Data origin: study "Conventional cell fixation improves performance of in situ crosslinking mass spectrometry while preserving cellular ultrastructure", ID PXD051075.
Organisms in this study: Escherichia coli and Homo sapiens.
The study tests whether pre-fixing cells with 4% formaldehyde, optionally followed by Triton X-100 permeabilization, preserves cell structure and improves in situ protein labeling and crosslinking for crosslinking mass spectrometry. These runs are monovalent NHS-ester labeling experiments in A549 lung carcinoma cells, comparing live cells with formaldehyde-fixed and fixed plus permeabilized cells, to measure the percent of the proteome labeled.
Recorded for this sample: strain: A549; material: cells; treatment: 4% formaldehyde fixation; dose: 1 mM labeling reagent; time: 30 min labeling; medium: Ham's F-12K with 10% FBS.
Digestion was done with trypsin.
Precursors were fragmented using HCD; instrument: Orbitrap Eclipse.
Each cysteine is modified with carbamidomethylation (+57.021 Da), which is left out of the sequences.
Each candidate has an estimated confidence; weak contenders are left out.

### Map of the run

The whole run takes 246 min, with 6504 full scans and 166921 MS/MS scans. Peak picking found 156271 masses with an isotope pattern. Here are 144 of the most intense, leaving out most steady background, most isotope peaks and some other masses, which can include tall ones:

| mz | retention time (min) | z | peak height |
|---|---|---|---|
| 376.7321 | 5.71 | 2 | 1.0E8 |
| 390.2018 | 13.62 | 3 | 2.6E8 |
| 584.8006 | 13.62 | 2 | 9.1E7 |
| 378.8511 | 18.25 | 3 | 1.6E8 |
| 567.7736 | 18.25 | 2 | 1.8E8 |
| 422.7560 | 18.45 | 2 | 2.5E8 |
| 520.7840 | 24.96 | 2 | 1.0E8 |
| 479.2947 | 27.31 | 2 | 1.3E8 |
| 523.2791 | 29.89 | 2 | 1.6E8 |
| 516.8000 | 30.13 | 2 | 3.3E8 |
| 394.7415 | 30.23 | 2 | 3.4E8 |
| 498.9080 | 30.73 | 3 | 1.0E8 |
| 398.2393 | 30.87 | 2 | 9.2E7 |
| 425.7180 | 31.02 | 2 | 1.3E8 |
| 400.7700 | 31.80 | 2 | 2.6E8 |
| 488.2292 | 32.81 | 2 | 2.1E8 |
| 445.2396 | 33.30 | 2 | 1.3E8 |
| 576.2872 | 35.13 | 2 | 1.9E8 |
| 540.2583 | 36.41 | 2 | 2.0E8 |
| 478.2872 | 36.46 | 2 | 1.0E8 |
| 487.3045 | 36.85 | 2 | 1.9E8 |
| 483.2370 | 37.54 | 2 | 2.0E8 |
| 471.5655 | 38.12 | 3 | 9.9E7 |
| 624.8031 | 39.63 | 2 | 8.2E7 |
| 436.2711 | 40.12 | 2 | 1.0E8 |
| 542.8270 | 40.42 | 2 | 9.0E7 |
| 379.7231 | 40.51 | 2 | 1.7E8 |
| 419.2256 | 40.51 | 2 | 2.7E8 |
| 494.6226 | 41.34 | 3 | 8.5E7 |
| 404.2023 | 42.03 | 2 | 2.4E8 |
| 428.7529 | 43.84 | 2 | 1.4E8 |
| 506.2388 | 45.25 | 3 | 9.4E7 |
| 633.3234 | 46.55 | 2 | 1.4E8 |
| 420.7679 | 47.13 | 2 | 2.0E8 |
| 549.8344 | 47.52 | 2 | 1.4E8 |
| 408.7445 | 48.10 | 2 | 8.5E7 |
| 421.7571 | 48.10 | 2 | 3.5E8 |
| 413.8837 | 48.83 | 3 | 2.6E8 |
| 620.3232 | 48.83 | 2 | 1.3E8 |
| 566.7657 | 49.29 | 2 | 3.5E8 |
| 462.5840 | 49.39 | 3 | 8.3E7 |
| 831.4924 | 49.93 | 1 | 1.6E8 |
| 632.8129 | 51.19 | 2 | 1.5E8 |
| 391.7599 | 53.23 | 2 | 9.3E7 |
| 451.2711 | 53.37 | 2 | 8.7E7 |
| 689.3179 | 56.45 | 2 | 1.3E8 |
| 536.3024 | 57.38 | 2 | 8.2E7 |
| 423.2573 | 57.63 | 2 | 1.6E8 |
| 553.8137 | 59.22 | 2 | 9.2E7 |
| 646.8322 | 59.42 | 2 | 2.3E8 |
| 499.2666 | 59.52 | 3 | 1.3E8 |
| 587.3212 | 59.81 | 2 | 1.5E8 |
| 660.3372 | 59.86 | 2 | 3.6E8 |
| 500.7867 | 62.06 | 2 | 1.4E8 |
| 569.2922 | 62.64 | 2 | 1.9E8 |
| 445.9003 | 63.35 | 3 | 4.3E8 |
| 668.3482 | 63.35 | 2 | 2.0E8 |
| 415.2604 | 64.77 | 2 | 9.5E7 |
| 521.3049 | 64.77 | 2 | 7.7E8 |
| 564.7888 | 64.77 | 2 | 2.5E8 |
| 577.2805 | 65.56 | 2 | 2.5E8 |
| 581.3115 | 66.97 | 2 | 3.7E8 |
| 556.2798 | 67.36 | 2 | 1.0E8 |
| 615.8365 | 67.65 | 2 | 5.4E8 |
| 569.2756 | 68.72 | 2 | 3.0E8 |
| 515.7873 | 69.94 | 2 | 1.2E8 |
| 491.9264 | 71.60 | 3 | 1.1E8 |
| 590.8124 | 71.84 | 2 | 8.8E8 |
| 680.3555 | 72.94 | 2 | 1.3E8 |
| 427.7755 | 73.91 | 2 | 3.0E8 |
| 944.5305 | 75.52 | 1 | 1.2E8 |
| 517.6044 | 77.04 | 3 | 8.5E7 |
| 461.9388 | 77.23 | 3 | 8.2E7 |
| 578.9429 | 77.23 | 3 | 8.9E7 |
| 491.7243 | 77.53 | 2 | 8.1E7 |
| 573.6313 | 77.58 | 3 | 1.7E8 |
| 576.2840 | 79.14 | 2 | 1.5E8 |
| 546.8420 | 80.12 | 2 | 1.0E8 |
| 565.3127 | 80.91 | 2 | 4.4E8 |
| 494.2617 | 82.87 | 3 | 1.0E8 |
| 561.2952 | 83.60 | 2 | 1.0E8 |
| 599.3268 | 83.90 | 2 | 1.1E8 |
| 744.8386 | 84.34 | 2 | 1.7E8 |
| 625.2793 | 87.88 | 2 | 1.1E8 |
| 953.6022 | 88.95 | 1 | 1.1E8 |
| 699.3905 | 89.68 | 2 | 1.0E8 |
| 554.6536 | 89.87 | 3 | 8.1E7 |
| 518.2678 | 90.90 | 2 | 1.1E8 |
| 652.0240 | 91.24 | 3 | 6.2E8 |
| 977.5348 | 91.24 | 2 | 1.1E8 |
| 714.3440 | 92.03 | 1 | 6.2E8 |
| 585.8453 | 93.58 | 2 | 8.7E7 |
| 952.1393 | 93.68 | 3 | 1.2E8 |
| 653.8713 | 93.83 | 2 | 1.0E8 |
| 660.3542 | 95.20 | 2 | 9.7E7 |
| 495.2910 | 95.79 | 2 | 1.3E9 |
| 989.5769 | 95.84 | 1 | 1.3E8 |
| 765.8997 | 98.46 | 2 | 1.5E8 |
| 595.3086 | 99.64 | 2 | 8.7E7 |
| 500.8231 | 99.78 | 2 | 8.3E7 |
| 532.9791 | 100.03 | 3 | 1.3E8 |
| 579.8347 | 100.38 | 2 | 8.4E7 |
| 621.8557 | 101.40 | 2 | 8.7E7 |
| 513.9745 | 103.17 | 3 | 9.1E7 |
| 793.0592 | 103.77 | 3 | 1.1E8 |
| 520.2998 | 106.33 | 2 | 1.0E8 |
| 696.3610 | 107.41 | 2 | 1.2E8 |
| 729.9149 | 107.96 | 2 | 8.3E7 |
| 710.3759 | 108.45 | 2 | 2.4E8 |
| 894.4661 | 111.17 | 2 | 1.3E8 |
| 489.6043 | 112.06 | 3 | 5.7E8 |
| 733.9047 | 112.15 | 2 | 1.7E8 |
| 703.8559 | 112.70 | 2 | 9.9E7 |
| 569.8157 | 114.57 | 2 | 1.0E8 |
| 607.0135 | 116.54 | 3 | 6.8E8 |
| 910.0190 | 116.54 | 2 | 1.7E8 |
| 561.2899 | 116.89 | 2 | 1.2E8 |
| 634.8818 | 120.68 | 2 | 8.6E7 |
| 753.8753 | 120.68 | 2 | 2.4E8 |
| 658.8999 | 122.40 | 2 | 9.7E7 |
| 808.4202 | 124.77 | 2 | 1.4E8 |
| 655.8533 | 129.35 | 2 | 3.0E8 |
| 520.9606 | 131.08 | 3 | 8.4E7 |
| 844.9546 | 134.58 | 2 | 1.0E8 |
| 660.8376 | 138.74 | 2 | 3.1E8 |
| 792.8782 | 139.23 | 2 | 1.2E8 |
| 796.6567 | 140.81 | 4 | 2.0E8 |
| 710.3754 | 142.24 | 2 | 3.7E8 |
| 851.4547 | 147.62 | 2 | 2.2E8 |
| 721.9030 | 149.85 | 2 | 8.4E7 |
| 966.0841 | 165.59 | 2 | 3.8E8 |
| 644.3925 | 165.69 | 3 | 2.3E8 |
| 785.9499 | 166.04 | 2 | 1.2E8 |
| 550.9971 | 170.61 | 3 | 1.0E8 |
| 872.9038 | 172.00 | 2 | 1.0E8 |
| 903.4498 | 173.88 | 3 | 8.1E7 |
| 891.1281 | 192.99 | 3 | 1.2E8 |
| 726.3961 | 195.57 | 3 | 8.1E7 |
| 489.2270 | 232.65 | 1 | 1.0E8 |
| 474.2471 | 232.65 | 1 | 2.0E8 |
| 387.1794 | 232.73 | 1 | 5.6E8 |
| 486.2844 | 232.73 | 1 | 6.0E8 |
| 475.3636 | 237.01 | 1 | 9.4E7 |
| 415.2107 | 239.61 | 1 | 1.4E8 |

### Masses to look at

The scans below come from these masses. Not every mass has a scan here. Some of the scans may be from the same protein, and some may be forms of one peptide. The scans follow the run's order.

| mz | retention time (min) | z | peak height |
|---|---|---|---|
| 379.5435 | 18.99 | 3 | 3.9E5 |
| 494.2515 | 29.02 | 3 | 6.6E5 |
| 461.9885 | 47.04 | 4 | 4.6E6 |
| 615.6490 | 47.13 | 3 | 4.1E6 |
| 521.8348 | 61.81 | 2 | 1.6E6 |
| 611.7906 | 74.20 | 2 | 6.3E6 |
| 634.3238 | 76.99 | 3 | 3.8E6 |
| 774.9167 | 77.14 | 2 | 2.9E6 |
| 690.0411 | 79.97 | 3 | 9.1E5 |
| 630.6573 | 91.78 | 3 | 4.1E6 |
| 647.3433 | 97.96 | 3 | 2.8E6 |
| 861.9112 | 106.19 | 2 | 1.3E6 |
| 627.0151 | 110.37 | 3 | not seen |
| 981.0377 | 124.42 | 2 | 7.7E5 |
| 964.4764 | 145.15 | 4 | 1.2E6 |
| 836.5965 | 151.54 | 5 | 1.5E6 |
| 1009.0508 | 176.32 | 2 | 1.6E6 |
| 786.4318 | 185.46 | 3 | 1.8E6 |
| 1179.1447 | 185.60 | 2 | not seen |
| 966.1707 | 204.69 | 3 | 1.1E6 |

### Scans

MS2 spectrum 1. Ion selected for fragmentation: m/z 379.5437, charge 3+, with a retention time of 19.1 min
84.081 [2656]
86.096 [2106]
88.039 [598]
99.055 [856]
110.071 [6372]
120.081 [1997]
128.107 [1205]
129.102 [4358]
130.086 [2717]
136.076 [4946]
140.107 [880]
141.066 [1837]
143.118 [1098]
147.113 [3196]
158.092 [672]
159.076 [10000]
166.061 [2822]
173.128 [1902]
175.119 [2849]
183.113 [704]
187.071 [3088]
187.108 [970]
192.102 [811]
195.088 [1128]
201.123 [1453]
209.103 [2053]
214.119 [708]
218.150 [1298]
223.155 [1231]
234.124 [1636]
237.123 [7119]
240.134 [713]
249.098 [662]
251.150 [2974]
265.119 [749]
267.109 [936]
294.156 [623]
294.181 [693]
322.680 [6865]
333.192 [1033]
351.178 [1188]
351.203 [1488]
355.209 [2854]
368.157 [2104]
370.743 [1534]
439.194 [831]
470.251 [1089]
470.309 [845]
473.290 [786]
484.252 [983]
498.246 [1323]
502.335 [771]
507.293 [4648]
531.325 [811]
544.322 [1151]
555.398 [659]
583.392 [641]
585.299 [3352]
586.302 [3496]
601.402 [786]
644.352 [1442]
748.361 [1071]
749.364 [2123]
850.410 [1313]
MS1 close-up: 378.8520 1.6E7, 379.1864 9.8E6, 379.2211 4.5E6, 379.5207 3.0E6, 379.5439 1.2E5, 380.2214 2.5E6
Match: not identified

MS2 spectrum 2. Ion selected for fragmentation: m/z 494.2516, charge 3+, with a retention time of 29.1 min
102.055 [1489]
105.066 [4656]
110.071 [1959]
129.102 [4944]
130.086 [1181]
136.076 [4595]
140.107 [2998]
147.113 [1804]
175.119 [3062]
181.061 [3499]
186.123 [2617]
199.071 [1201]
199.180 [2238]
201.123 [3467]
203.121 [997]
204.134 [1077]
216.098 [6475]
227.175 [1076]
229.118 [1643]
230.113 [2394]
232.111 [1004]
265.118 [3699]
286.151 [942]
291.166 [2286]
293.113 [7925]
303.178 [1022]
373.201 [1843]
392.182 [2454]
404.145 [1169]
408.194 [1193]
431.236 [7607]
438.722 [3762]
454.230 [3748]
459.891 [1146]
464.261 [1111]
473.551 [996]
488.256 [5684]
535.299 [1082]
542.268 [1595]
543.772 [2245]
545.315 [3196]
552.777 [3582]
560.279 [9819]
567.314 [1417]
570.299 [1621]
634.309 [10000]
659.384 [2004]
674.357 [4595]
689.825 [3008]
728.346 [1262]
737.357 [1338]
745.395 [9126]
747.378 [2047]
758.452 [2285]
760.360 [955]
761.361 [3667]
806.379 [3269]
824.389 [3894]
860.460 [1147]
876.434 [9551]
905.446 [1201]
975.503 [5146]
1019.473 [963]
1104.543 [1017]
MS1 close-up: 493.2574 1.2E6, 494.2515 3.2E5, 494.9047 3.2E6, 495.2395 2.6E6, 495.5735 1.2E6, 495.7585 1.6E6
Match: K[Propionyl]RDNTNEIYSGK
ID confidence: low
Interpreted peaks: 129.102 is y1-H2O; 136.076 is Y immonium; 454.230 is y4; 186.123 is y2-H2O; 291.166 is y3; 147.113 is y1; 570.299 is b4; 102.055 is E immonium; 567.314 is y5; 130.086 is y1-NH3; 204.134 is y2

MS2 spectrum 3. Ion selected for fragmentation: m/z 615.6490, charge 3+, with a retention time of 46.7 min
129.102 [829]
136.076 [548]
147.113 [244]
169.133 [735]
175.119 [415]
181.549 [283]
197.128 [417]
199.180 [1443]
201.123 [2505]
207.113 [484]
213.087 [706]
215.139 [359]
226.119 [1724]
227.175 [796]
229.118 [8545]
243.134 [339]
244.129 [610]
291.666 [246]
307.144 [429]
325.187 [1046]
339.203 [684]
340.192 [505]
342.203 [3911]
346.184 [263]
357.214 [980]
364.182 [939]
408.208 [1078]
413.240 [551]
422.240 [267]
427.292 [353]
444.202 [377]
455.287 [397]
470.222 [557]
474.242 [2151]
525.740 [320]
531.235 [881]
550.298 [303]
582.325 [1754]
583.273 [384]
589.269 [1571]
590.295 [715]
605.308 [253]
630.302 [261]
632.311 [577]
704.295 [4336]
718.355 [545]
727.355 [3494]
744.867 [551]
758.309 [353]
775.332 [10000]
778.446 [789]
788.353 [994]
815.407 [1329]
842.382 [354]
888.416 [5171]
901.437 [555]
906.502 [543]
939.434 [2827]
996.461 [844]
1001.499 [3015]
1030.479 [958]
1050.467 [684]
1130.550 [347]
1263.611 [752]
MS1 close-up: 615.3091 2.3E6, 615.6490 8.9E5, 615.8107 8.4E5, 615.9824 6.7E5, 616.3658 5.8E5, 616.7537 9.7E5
Match: DKLPQPVQPDPVSHCK
ID confidence: very high
Interpreted peaks: 727.355 is y6; 939.434 is y8; 582.325 is b5; 226.119 is b2-H2O; 325.187 is internal QPV; 357.214 is b3; 364.182 is y6²⁺; 531.235 is y4; 129.102 is y1-H2O; 778.446 is b7; 1263.611 is y11; 1050.467 is y9-NH3; 339.203 is b3-H2O; 244.129 is b2; 632.311 is y11²⁺; 470.222 is y8²⁺; 744.867 is y13²⁺; 906.502 is b8; 340.192 is b6²⁺; 307.144 is y2; 444.202 is y3; 842.382 is y7; 525.740 is y9-NH3²⁺; 550.298 is internal PQPVQ; 422.240 is internal PQPV; 630.302 is y5; 291.666 is b5²⁺; 147.113 is y1

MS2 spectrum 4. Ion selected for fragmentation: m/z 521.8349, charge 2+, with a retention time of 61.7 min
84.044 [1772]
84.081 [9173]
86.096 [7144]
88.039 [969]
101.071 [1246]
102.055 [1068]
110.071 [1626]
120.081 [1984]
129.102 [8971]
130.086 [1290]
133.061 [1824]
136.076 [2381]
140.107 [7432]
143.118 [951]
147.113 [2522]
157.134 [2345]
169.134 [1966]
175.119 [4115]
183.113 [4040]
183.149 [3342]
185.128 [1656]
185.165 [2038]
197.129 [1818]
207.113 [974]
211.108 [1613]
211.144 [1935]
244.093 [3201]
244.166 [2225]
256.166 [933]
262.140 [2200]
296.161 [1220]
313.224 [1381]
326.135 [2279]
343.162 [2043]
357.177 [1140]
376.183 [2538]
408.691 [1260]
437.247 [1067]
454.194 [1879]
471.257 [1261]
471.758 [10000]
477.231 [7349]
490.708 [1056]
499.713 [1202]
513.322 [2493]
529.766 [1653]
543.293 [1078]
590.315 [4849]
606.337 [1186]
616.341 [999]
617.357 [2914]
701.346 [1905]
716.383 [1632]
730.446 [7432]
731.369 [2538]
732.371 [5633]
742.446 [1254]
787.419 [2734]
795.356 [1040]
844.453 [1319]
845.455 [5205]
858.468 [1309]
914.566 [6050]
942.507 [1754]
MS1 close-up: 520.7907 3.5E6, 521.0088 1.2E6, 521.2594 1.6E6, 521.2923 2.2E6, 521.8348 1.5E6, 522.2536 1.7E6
Match: KLAIESLLR
ID confidence: high
Interpreted peaks: 84.081 is K-NH3 immonium; 730.446 is y6; 86.096 is L/I immonium; 914.566 is y8; 175.119 is y1; 617.357 is y5; 513.322 is p-NH3²⁺; 84.044 is E-H2O immonium; 313.224 is b3; 102.055 is E immonium

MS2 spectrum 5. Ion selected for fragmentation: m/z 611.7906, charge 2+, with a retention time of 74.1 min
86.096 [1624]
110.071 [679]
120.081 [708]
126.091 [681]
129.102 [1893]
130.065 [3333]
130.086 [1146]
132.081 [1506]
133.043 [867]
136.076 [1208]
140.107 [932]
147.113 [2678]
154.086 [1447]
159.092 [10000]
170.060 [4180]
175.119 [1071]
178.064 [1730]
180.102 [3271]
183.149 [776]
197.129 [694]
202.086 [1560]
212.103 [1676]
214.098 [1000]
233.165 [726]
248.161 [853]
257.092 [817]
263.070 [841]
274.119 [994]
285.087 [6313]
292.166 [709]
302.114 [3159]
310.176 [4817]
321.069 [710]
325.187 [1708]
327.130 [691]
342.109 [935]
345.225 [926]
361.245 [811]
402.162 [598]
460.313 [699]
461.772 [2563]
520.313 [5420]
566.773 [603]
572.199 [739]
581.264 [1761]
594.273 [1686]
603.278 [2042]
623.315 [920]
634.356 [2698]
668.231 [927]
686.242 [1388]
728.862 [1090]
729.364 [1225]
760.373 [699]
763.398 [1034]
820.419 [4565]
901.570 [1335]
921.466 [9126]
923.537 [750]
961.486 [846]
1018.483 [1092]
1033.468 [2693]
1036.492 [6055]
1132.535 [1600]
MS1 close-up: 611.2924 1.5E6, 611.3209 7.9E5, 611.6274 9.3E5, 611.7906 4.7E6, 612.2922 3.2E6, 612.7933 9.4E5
Match: WDTGENPIYK
ID confidence: very high
Interpreted peaks: 159.092 is W immonium; 921.466 is y8; 1036.492 is y9; 520.313 is y4; 310.176 is y2; 820.419 is y7; 302.114 is b2; 634.356 is y5; 147.113 is y1; 603.278 is p-NH3²⁺; 129.102 is y1-H2O; 325.187 is internal NPI; 212.103 is internal NP; 86.096 is L/I immonium; 686.242 is b6-NH3; 136.076 is Y immonium; 130.086 is y1-NH3; 1018.483 is y9-H2O; 763.398 is y6; 274.119 is a2; 292.166 is y2-H2O; 402.162 is internal TGEN
Likely co-fragmented peptide: IM[Oxidation]DPNIVGSEHYDVAR (3+, m/z 611.29): 175.119 is y1; 345.225 is y3; 623.315 is y5; 760.373 is y6; 1033.468 is y9; 1132.535 is y10

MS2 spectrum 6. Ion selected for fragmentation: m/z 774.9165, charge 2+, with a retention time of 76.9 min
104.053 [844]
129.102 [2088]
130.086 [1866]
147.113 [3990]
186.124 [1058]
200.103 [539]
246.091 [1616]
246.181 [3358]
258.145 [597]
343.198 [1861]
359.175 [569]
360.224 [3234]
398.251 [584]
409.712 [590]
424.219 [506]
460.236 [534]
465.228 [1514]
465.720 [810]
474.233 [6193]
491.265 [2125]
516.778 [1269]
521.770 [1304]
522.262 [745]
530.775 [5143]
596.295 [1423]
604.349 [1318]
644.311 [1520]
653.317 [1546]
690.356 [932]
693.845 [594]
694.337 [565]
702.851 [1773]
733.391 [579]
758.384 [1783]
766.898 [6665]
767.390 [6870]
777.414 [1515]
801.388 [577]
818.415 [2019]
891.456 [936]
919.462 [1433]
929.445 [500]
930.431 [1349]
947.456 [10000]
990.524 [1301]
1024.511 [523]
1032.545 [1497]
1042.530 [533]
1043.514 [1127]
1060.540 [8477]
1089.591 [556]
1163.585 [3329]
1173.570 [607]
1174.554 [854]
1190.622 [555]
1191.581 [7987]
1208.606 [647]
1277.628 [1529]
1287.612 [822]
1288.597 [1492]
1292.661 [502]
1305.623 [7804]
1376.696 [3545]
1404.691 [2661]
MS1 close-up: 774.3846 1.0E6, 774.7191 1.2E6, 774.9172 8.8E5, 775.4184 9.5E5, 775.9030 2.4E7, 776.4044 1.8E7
Match: SAVTTVVNPK[Propionyl]YEGK
ID confidence: low
Interpreted peaks: 147.113 is y1; 129.102 is y1-H2O; 130.086 is y1-NH3; 777.414 is y6; 990.524 is y8; 186.124 is y2-H2O; 891.456 is y7; 258.145 is b3; 1089.591 is y9; 460.236 is b5

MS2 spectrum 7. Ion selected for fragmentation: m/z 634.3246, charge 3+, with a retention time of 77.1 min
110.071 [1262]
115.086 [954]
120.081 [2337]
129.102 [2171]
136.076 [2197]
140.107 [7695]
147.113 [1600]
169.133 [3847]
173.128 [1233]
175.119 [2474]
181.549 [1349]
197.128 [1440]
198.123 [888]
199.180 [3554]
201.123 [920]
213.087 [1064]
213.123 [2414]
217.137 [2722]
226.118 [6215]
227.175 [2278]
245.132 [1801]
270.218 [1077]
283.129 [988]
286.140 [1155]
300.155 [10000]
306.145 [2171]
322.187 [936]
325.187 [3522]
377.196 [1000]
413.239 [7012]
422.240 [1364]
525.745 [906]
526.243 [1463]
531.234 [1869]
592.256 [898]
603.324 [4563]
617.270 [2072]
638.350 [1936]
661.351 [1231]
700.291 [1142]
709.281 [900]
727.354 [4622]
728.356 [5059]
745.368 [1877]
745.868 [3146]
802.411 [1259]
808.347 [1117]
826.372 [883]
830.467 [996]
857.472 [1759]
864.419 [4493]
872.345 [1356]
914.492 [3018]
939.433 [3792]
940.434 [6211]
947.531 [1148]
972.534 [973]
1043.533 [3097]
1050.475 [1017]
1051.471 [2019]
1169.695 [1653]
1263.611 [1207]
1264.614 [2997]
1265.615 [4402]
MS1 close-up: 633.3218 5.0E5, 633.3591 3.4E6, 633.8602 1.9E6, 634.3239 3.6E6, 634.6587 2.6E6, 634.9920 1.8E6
Match: DK[Propionyl]LPQPVQPDPVSHCK
ID confidence: low
Interpreted peaks: 300.155 is b2; 413.239 is b3; 727.354 is y6; 939.433 is y8; 325.187 is internal QPV; 129.102 is y1-H2O; 638.350 is b5; 531.234 is y4; 147.113 is y1; 422.240 is internal PQPV; 110.071 is H immonium; 1263.611 is y11; 1050.475 is y9-NH3; 283.129 is b2-NH3

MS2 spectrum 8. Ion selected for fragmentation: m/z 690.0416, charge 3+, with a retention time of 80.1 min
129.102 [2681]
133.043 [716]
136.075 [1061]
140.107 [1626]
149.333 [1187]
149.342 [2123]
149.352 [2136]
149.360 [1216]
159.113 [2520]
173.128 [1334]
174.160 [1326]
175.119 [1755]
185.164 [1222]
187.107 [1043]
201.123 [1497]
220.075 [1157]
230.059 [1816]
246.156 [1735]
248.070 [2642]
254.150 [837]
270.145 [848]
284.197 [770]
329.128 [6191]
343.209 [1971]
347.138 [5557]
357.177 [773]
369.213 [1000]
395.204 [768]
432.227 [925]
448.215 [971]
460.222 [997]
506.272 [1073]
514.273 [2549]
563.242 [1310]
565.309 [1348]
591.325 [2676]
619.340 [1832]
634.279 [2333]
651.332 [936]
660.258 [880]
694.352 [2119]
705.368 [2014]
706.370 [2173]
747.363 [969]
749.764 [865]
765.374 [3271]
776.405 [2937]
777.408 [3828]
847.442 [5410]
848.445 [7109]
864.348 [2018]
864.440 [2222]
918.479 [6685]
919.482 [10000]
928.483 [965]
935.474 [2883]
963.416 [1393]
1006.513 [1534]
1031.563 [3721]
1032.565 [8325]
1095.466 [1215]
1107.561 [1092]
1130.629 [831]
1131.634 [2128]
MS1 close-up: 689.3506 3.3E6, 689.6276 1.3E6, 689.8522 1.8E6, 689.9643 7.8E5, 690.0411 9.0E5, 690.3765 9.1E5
Match: K[Propionyl]VYNITKWSIQHPGGQR
ID confidence: very low
Interpreted peaks: 514.273 is y5; 175.119 is y1; 136.075 is Y immonium; 651.332 is y6; 284.197 is b2

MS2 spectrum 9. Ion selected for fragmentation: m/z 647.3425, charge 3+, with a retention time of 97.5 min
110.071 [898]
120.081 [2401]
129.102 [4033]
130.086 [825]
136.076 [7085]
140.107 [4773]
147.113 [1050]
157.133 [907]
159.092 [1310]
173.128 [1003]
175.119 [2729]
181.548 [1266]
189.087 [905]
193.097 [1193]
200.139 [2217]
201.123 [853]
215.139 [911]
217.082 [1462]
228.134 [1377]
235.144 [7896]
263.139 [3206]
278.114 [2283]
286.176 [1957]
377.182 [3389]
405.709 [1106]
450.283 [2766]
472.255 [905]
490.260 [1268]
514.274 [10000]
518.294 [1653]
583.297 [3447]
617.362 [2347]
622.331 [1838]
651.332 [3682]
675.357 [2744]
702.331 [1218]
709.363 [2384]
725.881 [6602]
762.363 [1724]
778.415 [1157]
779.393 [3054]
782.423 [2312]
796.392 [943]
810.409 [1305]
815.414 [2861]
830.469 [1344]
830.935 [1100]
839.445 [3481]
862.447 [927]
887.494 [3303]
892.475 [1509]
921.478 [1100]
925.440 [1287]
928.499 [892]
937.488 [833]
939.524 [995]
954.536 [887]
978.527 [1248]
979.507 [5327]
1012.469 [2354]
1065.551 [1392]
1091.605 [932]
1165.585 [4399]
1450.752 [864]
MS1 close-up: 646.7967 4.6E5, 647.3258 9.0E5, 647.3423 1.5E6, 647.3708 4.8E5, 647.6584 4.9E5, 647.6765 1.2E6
Match: VYNITK[Propionyl]WSIQHPGGQR
ID confidence: high
Interpreted peaks: 514.274 is y5; 235.144 is a2; 136.076 is Y immonium; 725.881 is y12²⁺; 979.507 is y9; 1165.585 is y10; 651.332 is y6; 839.445 is y14²⁺; 583.297 is y10²⁺; 377.182 is b3; 263.139 is b2; 779.393 is y7; 675.357 is y11²⁺; 175.119 is y1; 782.423 is y13²⁺; 278.114 is internal YN; 200.139 is internal NI-CO; 286.176 is internal TK[Propionyl]; 762.363 is y7-NH3; 892.475 is y8; 228.134 is internal NI; 159.092 is W immonium; 830.935 is y14-NH3²⁺; 173.128 is internal SI-CO; 215.139 is internal IT; 472.255 is b4-H2O; 110.071 is H immonium; 1450.752 is y12; 201.123 is internal SI

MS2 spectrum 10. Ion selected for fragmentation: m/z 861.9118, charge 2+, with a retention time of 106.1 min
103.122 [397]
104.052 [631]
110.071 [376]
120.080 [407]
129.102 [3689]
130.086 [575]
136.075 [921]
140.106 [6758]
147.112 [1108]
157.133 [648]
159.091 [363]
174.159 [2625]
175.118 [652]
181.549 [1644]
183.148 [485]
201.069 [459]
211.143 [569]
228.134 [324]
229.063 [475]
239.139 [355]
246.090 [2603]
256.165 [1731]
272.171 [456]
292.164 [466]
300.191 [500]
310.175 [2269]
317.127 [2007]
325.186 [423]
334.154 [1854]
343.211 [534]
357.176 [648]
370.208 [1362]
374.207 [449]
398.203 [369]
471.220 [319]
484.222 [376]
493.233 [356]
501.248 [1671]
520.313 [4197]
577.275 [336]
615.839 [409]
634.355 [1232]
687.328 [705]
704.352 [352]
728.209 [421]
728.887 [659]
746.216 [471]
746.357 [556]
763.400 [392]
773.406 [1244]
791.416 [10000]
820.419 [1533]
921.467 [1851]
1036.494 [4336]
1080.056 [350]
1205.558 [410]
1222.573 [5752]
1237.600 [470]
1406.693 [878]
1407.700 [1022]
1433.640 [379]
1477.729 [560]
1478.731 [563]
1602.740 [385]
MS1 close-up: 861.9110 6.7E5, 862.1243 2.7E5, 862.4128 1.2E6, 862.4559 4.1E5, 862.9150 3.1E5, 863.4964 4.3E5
Relative to scan 5, this peptide measures about 500.24 Da heavier. The peaks in common include scan 5's y1, y2, y4, y5, y6, y7, y8 and y9.
Match: MNAK[Propionyl]WDTGENPIYK
ID confidence: high
Interpreted peaks: 1222.573 is y10; 1036.494 is y9; 520.313 is y4; 129.102 is y1-H2O; 246.090 is b2; 310.175 is y2; 317.127 is b3; 921.467 is y8; 256.165 is internal AK[Propionyl]; 501.248 is b4; 820.419 is y7; 370.208 is internal NAK[Propionyl]; 634.355 is y5; 147.112 is y1; 1407.700 is y11 isotope; 136.075 is Y immonium; 1406.693 is y11; 687.328 is b5; 104.052 is M immonium; 130.086 is y1-NH3; 211.143 is internal PI; 1478.731 is y12 isotope; 1477.729 is y12; 183.148 is internal PI-CO; 229.063 is b2-NH3; 292.164 is y2-H2O; 374.207 is internal PIY; 325.186 is internal NPI; 763.400 is y6; 484.222 is b4-NH3; 159.091 is W immonium

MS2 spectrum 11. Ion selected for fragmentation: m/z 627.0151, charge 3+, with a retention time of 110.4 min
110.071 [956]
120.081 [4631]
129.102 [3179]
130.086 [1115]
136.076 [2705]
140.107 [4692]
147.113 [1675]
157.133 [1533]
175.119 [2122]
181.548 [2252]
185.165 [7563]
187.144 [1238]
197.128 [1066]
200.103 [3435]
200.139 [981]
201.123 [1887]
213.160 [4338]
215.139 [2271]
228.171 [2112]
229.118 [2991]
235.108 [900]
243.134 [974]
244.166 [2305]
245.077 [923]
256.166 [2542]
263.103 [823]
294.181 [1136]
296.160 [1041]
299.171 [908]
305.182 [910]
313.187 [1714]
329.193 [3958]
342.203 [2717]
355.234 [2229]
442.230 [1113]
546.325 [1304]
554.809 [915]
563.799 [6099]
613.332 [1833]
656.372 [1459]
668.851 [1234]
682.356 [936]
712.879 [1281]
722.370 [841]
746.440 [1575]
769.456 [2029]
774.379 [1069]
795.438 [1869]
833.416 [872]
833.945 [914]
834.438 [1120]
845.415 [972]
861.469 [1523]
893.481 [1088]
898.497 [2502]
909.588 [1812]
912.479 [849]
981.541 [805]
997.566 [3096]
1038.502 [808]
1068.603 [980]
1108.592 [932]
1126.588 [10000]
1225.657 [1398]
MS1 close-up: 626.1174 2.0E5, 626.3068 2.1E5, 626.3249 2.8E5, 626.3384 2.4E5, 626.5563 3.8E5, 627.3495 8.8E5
Match: LVEIAQVPK[Propionyl]AHVDEFK
ID confidence: high
Interpreted peaks: 1126.588 is y9; 185.165 is a2; 563.799 is y9²⁺; 120.081 is F immonium; 213.160 is b2; 129.102 is y1-H2O; 342.203 is b3; 613.332 is y10²⁺; 313.187 is internal IAQ; 147.113 is y1; 1225.657 is y10; 712.879 is y12²⁺; 668.851 is y11-NH3²⁺; 294.181 is y2; 130.086 is y1-NH3; 442.230 is internal EIAQ; 774.379 is y6; 845.415 is y7; 110.071 is H immonium; 833.945 is y14²⁺; 299.171 is internal AQV

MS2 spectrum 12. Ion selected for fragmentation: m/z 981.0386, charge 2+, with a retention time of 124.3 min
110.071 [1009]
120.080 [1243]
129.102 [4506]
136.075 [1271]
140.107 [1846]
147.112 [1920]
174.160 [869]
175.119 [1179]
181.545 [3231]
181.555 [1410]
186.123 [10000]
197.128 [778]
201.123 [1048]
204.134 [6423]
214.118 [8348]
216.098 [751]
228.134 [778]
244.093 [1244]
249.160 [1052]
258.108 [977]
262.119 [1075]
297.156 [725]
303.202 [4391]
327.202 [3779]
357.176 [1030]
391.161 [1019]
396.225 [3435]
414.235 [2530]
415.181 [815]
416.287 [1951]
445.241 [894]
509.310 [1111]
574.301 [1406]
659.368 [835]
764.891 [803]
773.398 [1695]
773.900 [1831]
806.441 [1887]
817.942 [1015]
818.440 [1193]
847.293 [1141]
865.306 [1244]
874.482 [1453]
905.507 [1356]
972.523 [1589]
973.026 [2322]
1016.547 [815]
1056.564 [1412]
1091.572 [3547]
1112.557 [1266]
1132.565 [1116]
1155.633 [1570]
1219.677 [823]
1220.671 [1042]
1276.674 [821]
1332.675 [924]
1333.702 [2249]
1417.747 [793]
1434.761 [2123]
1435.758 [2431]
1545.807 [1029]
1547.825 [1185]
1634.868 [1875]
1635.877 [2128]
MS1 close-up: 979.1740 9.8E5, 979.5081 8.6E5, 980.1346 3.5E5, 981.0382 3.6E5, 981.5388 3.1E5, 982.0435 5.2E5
Match: NVLSLTNKGEVFNELVGK
ID confidence: very high
Interpreted peaks: 186.123 is a2; 214.118 is b2; 204.134 is y2; 129.102 is y1-H2O; 303.202 is y3; 327.202 is b3; 1091.572 is y10; 396.225 is b4-H2O; 414.235 is b4; 1435.758 is y13 isotope; 973.026 is p-NH3²⁺ isotope; 1333.702 is y12; 1635.877 is y15 isotope; 1434.761 is y13; 416.287 is y4; 147.112 is y1; 806.441 is y7; 1634.868 is y15; 773.900 is b14²⁺ isotope; 773.398 is b14²⁺; 972.523 is p-NH3²⁺; 1155.633 is b11; 874.482 is y16²⁺; 1056.564 is b10; 905.507 is y8; 244.093 is internal NE; 120.080 is F immonium; 818.440 is y15²⁺ isotope; 1547.825 is y14; 509.310 is b5-H2O; 262.119 is internal FN; 201.123 is internal LS; 1220.671 is y11 isotope; 357.176 is internal NEL; 1545.807 is b14; 391.161 is internal FNE; 817.942 is y15²⁺; 659.368 is y6; 1219.677 is y11; 1016.547 is y9-H2O; 764.891 is b14-NH3²⁺; 1417.747 is y13-NH3; 216.098 is internal TN

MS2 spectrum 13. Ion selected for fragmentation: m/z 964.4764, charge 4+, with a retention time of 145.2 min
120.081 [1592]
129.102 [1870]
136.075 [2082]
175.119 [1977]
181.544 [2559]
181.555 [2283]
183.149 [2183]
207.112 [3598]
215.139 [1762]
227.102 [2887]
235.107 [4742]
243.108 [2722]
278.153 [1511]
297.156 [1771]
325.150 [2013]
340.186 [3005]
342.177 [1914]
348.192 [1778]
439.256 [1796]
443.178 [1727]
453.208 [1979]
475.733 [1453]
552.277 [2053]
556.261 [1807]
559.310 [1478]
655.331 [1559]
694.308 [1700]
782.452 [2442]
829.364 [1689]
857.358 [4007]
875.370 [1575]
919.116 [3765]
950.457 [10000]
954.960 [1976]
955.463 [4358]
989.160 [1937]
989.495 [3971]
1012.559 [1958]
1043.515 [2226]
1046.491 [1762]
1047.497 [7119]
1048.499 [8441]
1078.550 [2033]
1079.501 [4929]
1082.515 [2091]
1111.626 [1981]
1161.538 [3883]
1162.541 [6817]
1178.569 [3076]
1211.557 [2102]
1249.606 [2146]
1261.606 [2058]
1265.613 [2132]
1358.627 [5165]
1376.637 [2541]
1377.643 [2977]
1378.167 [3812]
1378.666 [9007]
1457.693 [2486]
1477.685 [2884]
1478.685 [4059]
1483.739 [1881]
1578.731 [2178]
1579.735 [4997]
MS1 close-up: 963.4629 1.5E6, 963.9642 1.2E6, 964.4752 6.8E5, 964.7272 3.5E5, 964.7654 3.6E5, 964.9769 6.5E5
Match: DTPELVAYPLPQASSSYMHGGNPSGSVVMVSGLHQLK isolated at M+1
ID confidence: high
Interpreted peaks: 1378.666 is y27²⁺ isotope; 1478.685 is b29-NH3²⁺; 989.495 is y29³⁺ isotope; 1378.167 is y27²⁺; 919.116 is y27³⁺; 340.186 is internal PEL; 782.452 is y7; 1043.515 is y30³⁺; 1265.613 is y25²⁺; 136.075 is Y immonium; 1111.626 is y10; 1012.559 is y9; 989.160 is y29³⁺; 129.102 is y1-H2O; 556.261 is b5; 439.256 is internal PELV; 297.156 is internal PQA; 443.178 is b4; 655.331 is b6

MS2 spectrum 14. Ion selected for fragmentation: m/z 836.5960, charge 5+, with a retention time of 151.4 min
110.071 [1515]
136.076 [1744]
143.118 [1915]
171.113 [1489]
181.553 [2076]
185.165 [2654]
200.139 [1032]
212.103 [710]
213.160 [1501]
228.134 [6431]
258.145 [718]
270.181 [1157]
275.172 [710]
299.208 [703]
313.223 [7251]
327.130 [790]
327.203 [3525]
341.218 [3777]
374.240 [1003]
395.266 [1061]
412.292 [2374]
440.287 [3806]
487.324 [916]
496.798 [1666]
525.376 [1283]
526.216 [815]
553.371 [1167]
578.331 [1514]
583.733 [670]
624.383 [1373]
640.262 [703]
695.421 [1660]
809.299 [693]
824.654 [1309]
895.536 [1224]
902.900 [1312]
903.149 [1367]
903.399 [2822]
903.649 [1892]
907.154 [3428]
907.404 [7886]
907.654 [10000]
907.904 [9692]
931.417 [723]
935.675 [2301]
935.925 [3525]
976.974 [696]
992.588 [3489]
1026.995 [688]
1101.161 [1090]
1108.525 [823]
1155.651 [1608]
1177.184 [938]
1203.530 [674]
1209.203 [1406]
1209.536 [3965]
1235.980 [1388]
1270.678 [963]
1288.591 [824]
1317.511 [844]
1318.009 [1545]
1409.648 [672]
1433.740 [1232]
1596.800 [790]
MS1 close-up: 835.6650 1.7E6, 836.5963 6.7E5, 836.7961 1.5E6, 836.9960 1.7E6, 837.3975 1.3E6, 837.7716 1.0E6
Match: LGGIVLPNDGQCHLEN[Deamidated]NMYTMSHYYDYPSIAHLVQK
ID confidence: low
Not ruled out: LGGIVLPNDGQCHLENN[Deamidated]MYTMSHYYDYPSIAHLVQK (low); LGGIVLPNDGQCHLENNMYTMSHYYDYPSIAHLVQK isolated at M+1 (very low)
Interpreted peaks, taking the likeliest candidate: 313.223 is a4; 228.134 is b3; 1209.536 is y30³⁺; 440.287 is b5; 341.218 is b4; 327.203 is internal GGIV; 992.588 is y9; 412.292 is a5; 143.118 is a2; 136.076 is Y immonium; 496.798 is y9²⁺; 695.421 is y6; 1155.651 is y10; 110.071 is H immonium; 578.331 is y10²⁺; 171.113 is b2; 624.383 is y5; 525.376 is a6; 1433.740 is y12; 895.536 is y8; 553.371 is b6; 270.181 is internal GIV; 200.139 is a3; 374.240 is y3; 1270.678 is y11; 1177.184 is y29³⁺; 487.324 is y4; 1288.591 is y21²⁺; 1108.525 is y18²⁺; 327.130 is internal PND; 1596.800 is y13; 258.145 is y2-NH3; 275.172 is y2; 1026.995 is y17²⁺; 1409.648 is y23²⁺

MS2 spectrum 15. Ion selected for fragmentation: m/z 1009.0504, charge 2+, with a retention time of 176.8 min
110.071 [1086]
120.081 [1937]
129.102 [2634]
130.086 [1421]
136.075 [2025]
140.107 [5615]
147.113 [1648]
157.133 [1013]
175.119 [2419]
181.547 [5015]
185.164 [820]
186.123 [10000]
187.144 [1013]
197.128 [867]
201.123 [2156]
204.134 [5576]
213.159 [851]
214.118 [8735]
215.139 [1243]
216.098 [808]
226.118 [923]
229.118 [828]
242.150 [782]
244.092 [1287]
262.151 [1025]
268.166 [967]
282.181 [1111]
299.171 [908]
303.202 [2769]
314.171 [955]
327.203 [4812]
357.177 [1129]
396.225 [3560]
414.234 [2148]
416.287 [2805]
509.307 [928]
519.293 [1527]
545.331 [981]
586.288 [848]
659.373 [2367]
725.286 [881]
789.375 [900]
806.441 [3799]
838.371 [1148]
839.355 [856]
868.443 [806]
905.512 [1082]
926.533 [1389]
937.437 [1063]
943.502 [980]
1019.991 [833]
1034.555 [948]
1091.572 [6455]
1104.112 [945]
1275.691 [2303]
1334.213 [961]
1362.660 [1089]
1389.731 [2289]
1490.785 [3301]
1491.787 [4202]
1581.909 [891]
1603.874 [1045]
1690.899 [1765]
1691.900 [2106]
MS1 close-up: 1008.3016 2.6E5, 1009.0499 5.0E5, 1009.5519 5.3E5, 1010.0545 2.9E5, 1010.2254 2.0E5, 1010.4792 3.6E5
Relative to scan 12, the neutral mass is about 56.02 Da heavier. Recurring here: that scan's y1, y2, y3, y4, y6, y7, y8 and y10. Moved by the same mass: scan 12's y11 to 1275.691, y12 to 1389.731, y13 to 1490.785, y14 to 1603.874, y15 to 1690.899.
Match: NVLSLTNK[Propionyl]GEVFNELVGK
ID confidence: high
Interpreted peaks: 186.123 is a2; 214.118 is b2; 1091.572 is y10; 204.134 is y2; 327.203 is b3; 1491.787 is y13 isotope; 806.441 is y7; 396.225 is b4-H2O; 1490.785 is y13; 416.287 is y4; 303.202 is y3; 129.102 is y1-H2O; 659.373 is y6; 1275.691 is y11; 1389.731 is y12; 201.123 is internal LS; 414.234 is b4; 1691.900 is y15 isotope; 120.081 is F immonium; 1690.899 is y15; 147.113 is y1; 130.086 is y1-NH3; 926.533 is b8; 244.092 is internal NE; 215.139 is internal LT; 357.177 is internal NEL; 905.512 is y8; 1603.874 is y14; 187.144 is internal LT-CO; 545.331 is y5; 1034.555 is y9; 509.307 is b5-H2O; 299.171 is internal NK[Propionyl]; 197.128 is internal LT-H2O; 213.159 is internal VL; 229.118 is internal EV; 185.164 is internal VL-CO; 216.098 is internal TN; 242.150 is internal K[Propionyl]G

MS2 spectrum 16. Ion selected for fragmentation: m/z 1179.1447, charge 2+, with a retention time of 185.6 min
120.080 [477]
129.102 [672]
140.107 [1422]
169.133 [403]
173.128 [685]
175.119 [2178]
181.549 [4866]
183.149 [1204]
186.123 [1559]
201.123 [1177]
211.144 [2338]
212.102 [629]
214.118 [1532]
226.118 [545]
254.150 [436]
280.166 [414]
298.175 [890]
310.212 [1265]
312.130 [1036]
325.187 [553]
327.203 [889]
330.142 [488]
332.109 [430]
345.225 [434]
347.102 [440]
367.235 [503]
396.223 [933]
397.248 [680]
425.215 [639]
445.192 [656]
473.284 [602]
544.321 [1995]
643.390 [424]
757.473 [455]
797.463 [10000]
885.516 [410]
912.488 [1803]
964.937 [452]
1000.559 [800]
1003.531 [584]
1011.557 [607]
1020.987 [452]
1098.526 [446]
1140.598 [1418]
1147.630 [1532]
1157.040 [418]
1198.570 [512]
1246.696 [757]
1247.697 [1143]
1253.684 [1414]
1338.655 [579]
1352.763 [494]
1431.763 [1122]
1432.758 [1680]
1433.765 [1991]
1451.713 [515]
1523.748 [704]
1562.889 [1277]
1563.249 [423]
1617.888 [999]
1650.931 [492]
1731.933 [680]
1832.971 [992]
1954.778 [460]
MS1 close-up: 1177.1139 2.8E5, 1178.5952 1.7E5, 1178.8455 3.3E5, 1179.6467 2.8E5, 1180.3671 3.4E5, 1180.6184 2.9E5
Match: NVLSLTNK[Propionyl]GEVFNELVGK[Propionyl]QR
ID confidence: very low
Interpreted peaks: 175.119 is y1; 544.321 is y4; 1433.765 is y12 2nd isotope; 1432.758 is y12 isotope; 186.123 is a2; 214.118 is b2; 1431.763 is y12; 396.223 is b4-H2O; 327.203 is b3; 120.080 is F immonium; 643.390 is y5; 885.516 is y7

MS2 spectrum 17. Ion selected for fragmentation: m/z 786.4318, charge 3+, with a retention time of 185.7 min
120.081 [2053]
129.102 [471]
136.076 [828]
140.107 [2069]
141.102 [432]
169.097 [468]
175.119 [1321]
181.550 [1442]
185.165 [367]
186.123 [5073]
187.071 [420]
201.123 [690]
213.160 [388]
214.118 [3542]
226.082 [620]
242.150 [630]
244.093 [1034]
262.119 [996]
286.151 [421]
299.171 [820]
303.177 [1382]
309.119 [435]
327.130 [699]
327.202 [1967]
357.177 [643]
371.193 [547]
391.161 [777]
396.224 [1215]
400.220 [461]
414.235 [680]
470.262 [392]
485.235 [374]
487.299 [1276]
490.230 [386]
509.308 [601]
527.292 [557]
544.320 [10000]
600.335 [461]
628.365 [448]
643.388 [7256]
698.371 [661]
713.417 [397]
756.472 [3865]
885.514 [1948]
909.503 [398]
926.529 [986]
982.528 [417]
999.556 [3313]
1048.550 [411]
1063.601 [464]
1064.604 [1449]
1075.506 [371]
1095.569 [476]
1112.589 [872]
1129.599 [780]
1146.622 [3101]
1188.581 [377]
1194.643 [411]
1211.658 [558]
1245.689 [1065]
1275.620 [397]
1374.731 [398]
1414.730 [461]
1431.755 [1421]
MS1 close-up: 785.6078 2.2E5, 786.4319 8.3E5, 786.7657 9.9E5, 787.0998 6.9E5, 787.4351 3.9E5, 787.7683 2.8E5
Relative to scan 15, the neutral mass is about 340.19 Da heavier. The peaks in common include scan 15's b2, b3, b4 and b8. Moved by the same mass: that scan's y1 to 487.299 (y3 here), y2 to 544.320 (y4 here), y3 to 643.388 (y5 here), y4 to 756.472 (y6 here), y5 to 885.514 (y7 here).
Match: NVLSLTNK[Propionyl]GEVFNELVGK[Propionyl]QR
ID confidence: high
Interpreted peaks: 544.320 is y4; 643.388 is y5; 186.123 is a2; 756.472 is y6; 214.118 is b2; 999.556 is y8; 1146.622 is y9; 120.081 is F immonium; 327.202 is b3; 885.514 is y7; 1431.755 is y12; 303.177 is y2; 175.119 is y1; 487.299 is y3; 396.224 is b4-H2O; 1245.689 is y10; 244.093 is internal NE; 262.119 is internal FN; 926.529 is b8; 1112.589 is b10; 299.171 is internal NK[Propionyl]; 1129.599 is y9-NH3; 391.161 is internal FNE; 201.123 is internal LS; 414.235 is b4; 357.177 is internal NEL; 242.150 is internal K[Propionyl]G; 226.082 is internal NE-H2O; 509.308 is b5-H2O; 1211.658 is b11; 527.292 is y4-NH3; 371.193 is internal K[Propionyl]GE; 1095.569 is b10-NH3; 1414.730 is y12-NH3; 400.220 is internal TNK[Propionyl]; 628.365 is b6; 286.151 is y2-NH3; 187.071 is internal GE; 982.528 is y8-NH3; 1194.643 is b11-NH3; 909.503 is b8-NH3; 1374.731 is y11; 470.262 is internal K[Propionyl]GEV; 213.160 is internal VL; 490.230 is internal EVFN; 485.235 is internal NK[Propionyl]GE; 185.165 is internal VL-CO

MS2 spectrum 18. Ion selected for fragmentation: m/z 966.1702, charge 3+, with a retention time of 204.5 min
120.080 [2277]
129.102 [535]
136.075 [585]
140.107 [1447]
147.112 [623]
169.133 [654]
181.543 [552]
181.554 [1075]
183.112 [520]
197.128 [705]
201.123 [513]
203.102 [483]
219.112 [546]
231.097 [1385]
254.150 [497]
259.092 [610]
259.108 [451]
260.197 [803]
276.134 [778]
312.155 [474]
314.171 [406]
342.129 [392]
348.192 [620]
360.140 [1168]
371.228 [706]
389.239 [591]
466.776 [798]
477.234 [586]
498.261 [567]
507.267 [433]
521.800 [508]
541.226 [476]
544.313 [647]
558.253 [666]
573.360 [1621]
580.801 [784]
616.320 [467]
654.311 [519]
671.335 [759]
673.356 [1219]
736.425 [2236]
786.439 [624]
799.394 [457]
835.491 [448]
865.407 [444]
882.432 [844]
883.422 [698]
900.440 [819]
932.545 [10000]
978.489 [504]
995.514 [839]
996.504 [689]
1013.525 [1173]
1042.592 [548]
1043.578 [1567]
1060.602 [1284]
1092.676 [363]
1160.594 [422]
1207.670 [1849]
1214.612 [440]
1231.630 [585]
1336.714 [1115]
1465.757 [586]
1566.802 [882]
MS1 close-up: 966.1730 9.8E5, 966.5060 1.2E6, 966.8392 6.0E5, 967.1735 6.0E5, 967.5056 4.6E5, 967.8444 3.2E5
Match: LSENNIQTIFAVTEEFQPVYK[Propionyl]ELK
ID confidence: high
Interpreted peaks: 932.545 is y7; 120.080 is F immonium; 736.425 is y5; 1207.670 is y9; 573.360 is y4; 1043.578 is y8-NH3; 231.097 is internal TE; 1060.602 is y8; 673.356 is internal PVYK[Propionyl]E; 1013.525 is b9; 360.140 is internal TEE; 1336.714 is y10; 1566.802 is y12; 882.432 is b8-H2O; 995.514 is b9-H2O; 900.440 is b8; 260.197 is y2; 466.776 is y7²⁺; 276.134 is internal FQ; 671.335 is b6; 371.228 is y3-H2O; 197.128 is internal PV; 883.422 is b8-NH3; 996.504 is b9-NH3; 558.253 is b5; 169.133 is internal PV-CO; 544.313 is internal PVYK[Propionyl]; 786.439 is internal PVYK[Propionyl]EL; 147.112 is y1; 348.192 is internal YK[Propionyl]; 259.092 is internal EE; 389.239 is y3; 1465.757 is y11; 477.234 is internal YK[Propionyl]E; 136.075 is Y immonium; 1231.630 is b11; 1042.592 is y8-H2O; 219.112 is internal FA; 129.102 is y1-H2O; 183.112 is b2-H2O; 654.311 is b6-NH3; 201.123 is b2; 521.800 is y8-H2O²⁺; 203.102 is internal TE-CO; 541.226 is b5-NH3; 312.155 is b3-H2O; 799.394 is b7; 835.491 is y6; 1214.612 is b11-NH3; 1160.594 is b10; 314.171 is internal K[Propionyl]E; 342.129 is internal TEE-H2O

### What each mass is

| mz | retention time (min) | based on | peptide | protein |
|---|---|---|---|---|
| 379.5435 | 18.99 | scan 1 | unknown | - |
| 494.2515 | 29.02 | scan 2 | K[Propionyl]RDNTNEIYSGK (only a guess) | ITGB1, if the peptide is right |
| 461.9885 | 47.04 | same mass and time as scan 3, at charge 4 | DKLPQPVQPDPVSHCK | ITGB1 |
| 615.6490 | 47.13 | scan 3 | DKLPQPVQPDPVSHCK | ITGB1 |
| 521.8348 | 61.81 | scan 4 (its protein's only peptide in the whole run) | KLAIESLLR | Uncharacterized protein (A0A6M0JGQ6) (rests on one peptide) |
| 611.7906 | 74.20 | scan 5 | WDTGENPIYK | ITGB1 |
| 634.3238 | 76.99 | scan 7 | DK[Propionyl]LPQPVQPDPVSHCK (only a guess) | ITGB1, if the peptide is right |
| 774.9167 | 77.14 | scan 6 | SAVTTVVNPK[Propionyl]YEGK (only a guess) | ITGB1, if the peptide is right |
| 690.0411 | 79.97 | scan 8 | K[Propionyl]VYNITKWSIQHPGGQR (only a guess) | FADS2, if the peptide is right |
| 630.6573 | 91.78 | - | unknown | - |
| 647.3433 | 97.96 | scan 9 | VYNITK[Propionyl]WSIQHPGGQR | FADS2 |
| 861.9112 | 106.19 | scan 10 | MNAK[Propionyl]WDTGENPIYK | ITGB1 |
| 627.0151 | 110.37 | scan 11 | LVEIAQVPK[Propionyl]AHVDEFK | UGP2 |
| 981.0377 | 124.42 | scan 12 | NVLSLTNKGEVFNELVGK | ITGB1 |
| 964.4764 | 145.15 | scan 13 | DTPELVAYPLPQASSSYMHGGNPSGSVVMVSGLHQLK isolated at M+1 | HNRNPLL |
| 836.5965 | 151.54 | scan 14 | LGGIVLPNDGQCHLEN[Deamidated]NMYTMSHYYDYPSIAHLVQK (modification uncertain) | ITGB1 |
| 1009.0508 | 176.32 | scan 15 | NVLSLTNK[Propionyl]GEVFNELVGK | ITGB1 |
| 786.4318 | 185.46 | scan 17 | NVLSLTNK[Propionyl]GEVFNELVGK[Propionyl]QR | ITGB1 |
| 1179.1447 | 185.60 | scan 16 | NVLSLTNK[Propionyl]GEVFNELVGK[Propionyl]QR (only a guess) | ITGB1, if the peptide is right |
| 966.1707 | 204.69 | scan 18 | LSENNIQTIFAVTEEFQPVYK[Propionyl]ELK | ITGB1 |

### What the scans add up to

- Scans 3, 5, 10, 12, 14, 15, 17 and 18: 7 peptides of Integrin beta-1 (ITGB1, P05556). These scans cover residues 221-240, 290-349, 677-692 and 771-784 of its 798 residues. Scans 2, 6, 7 and 16 may belong here too.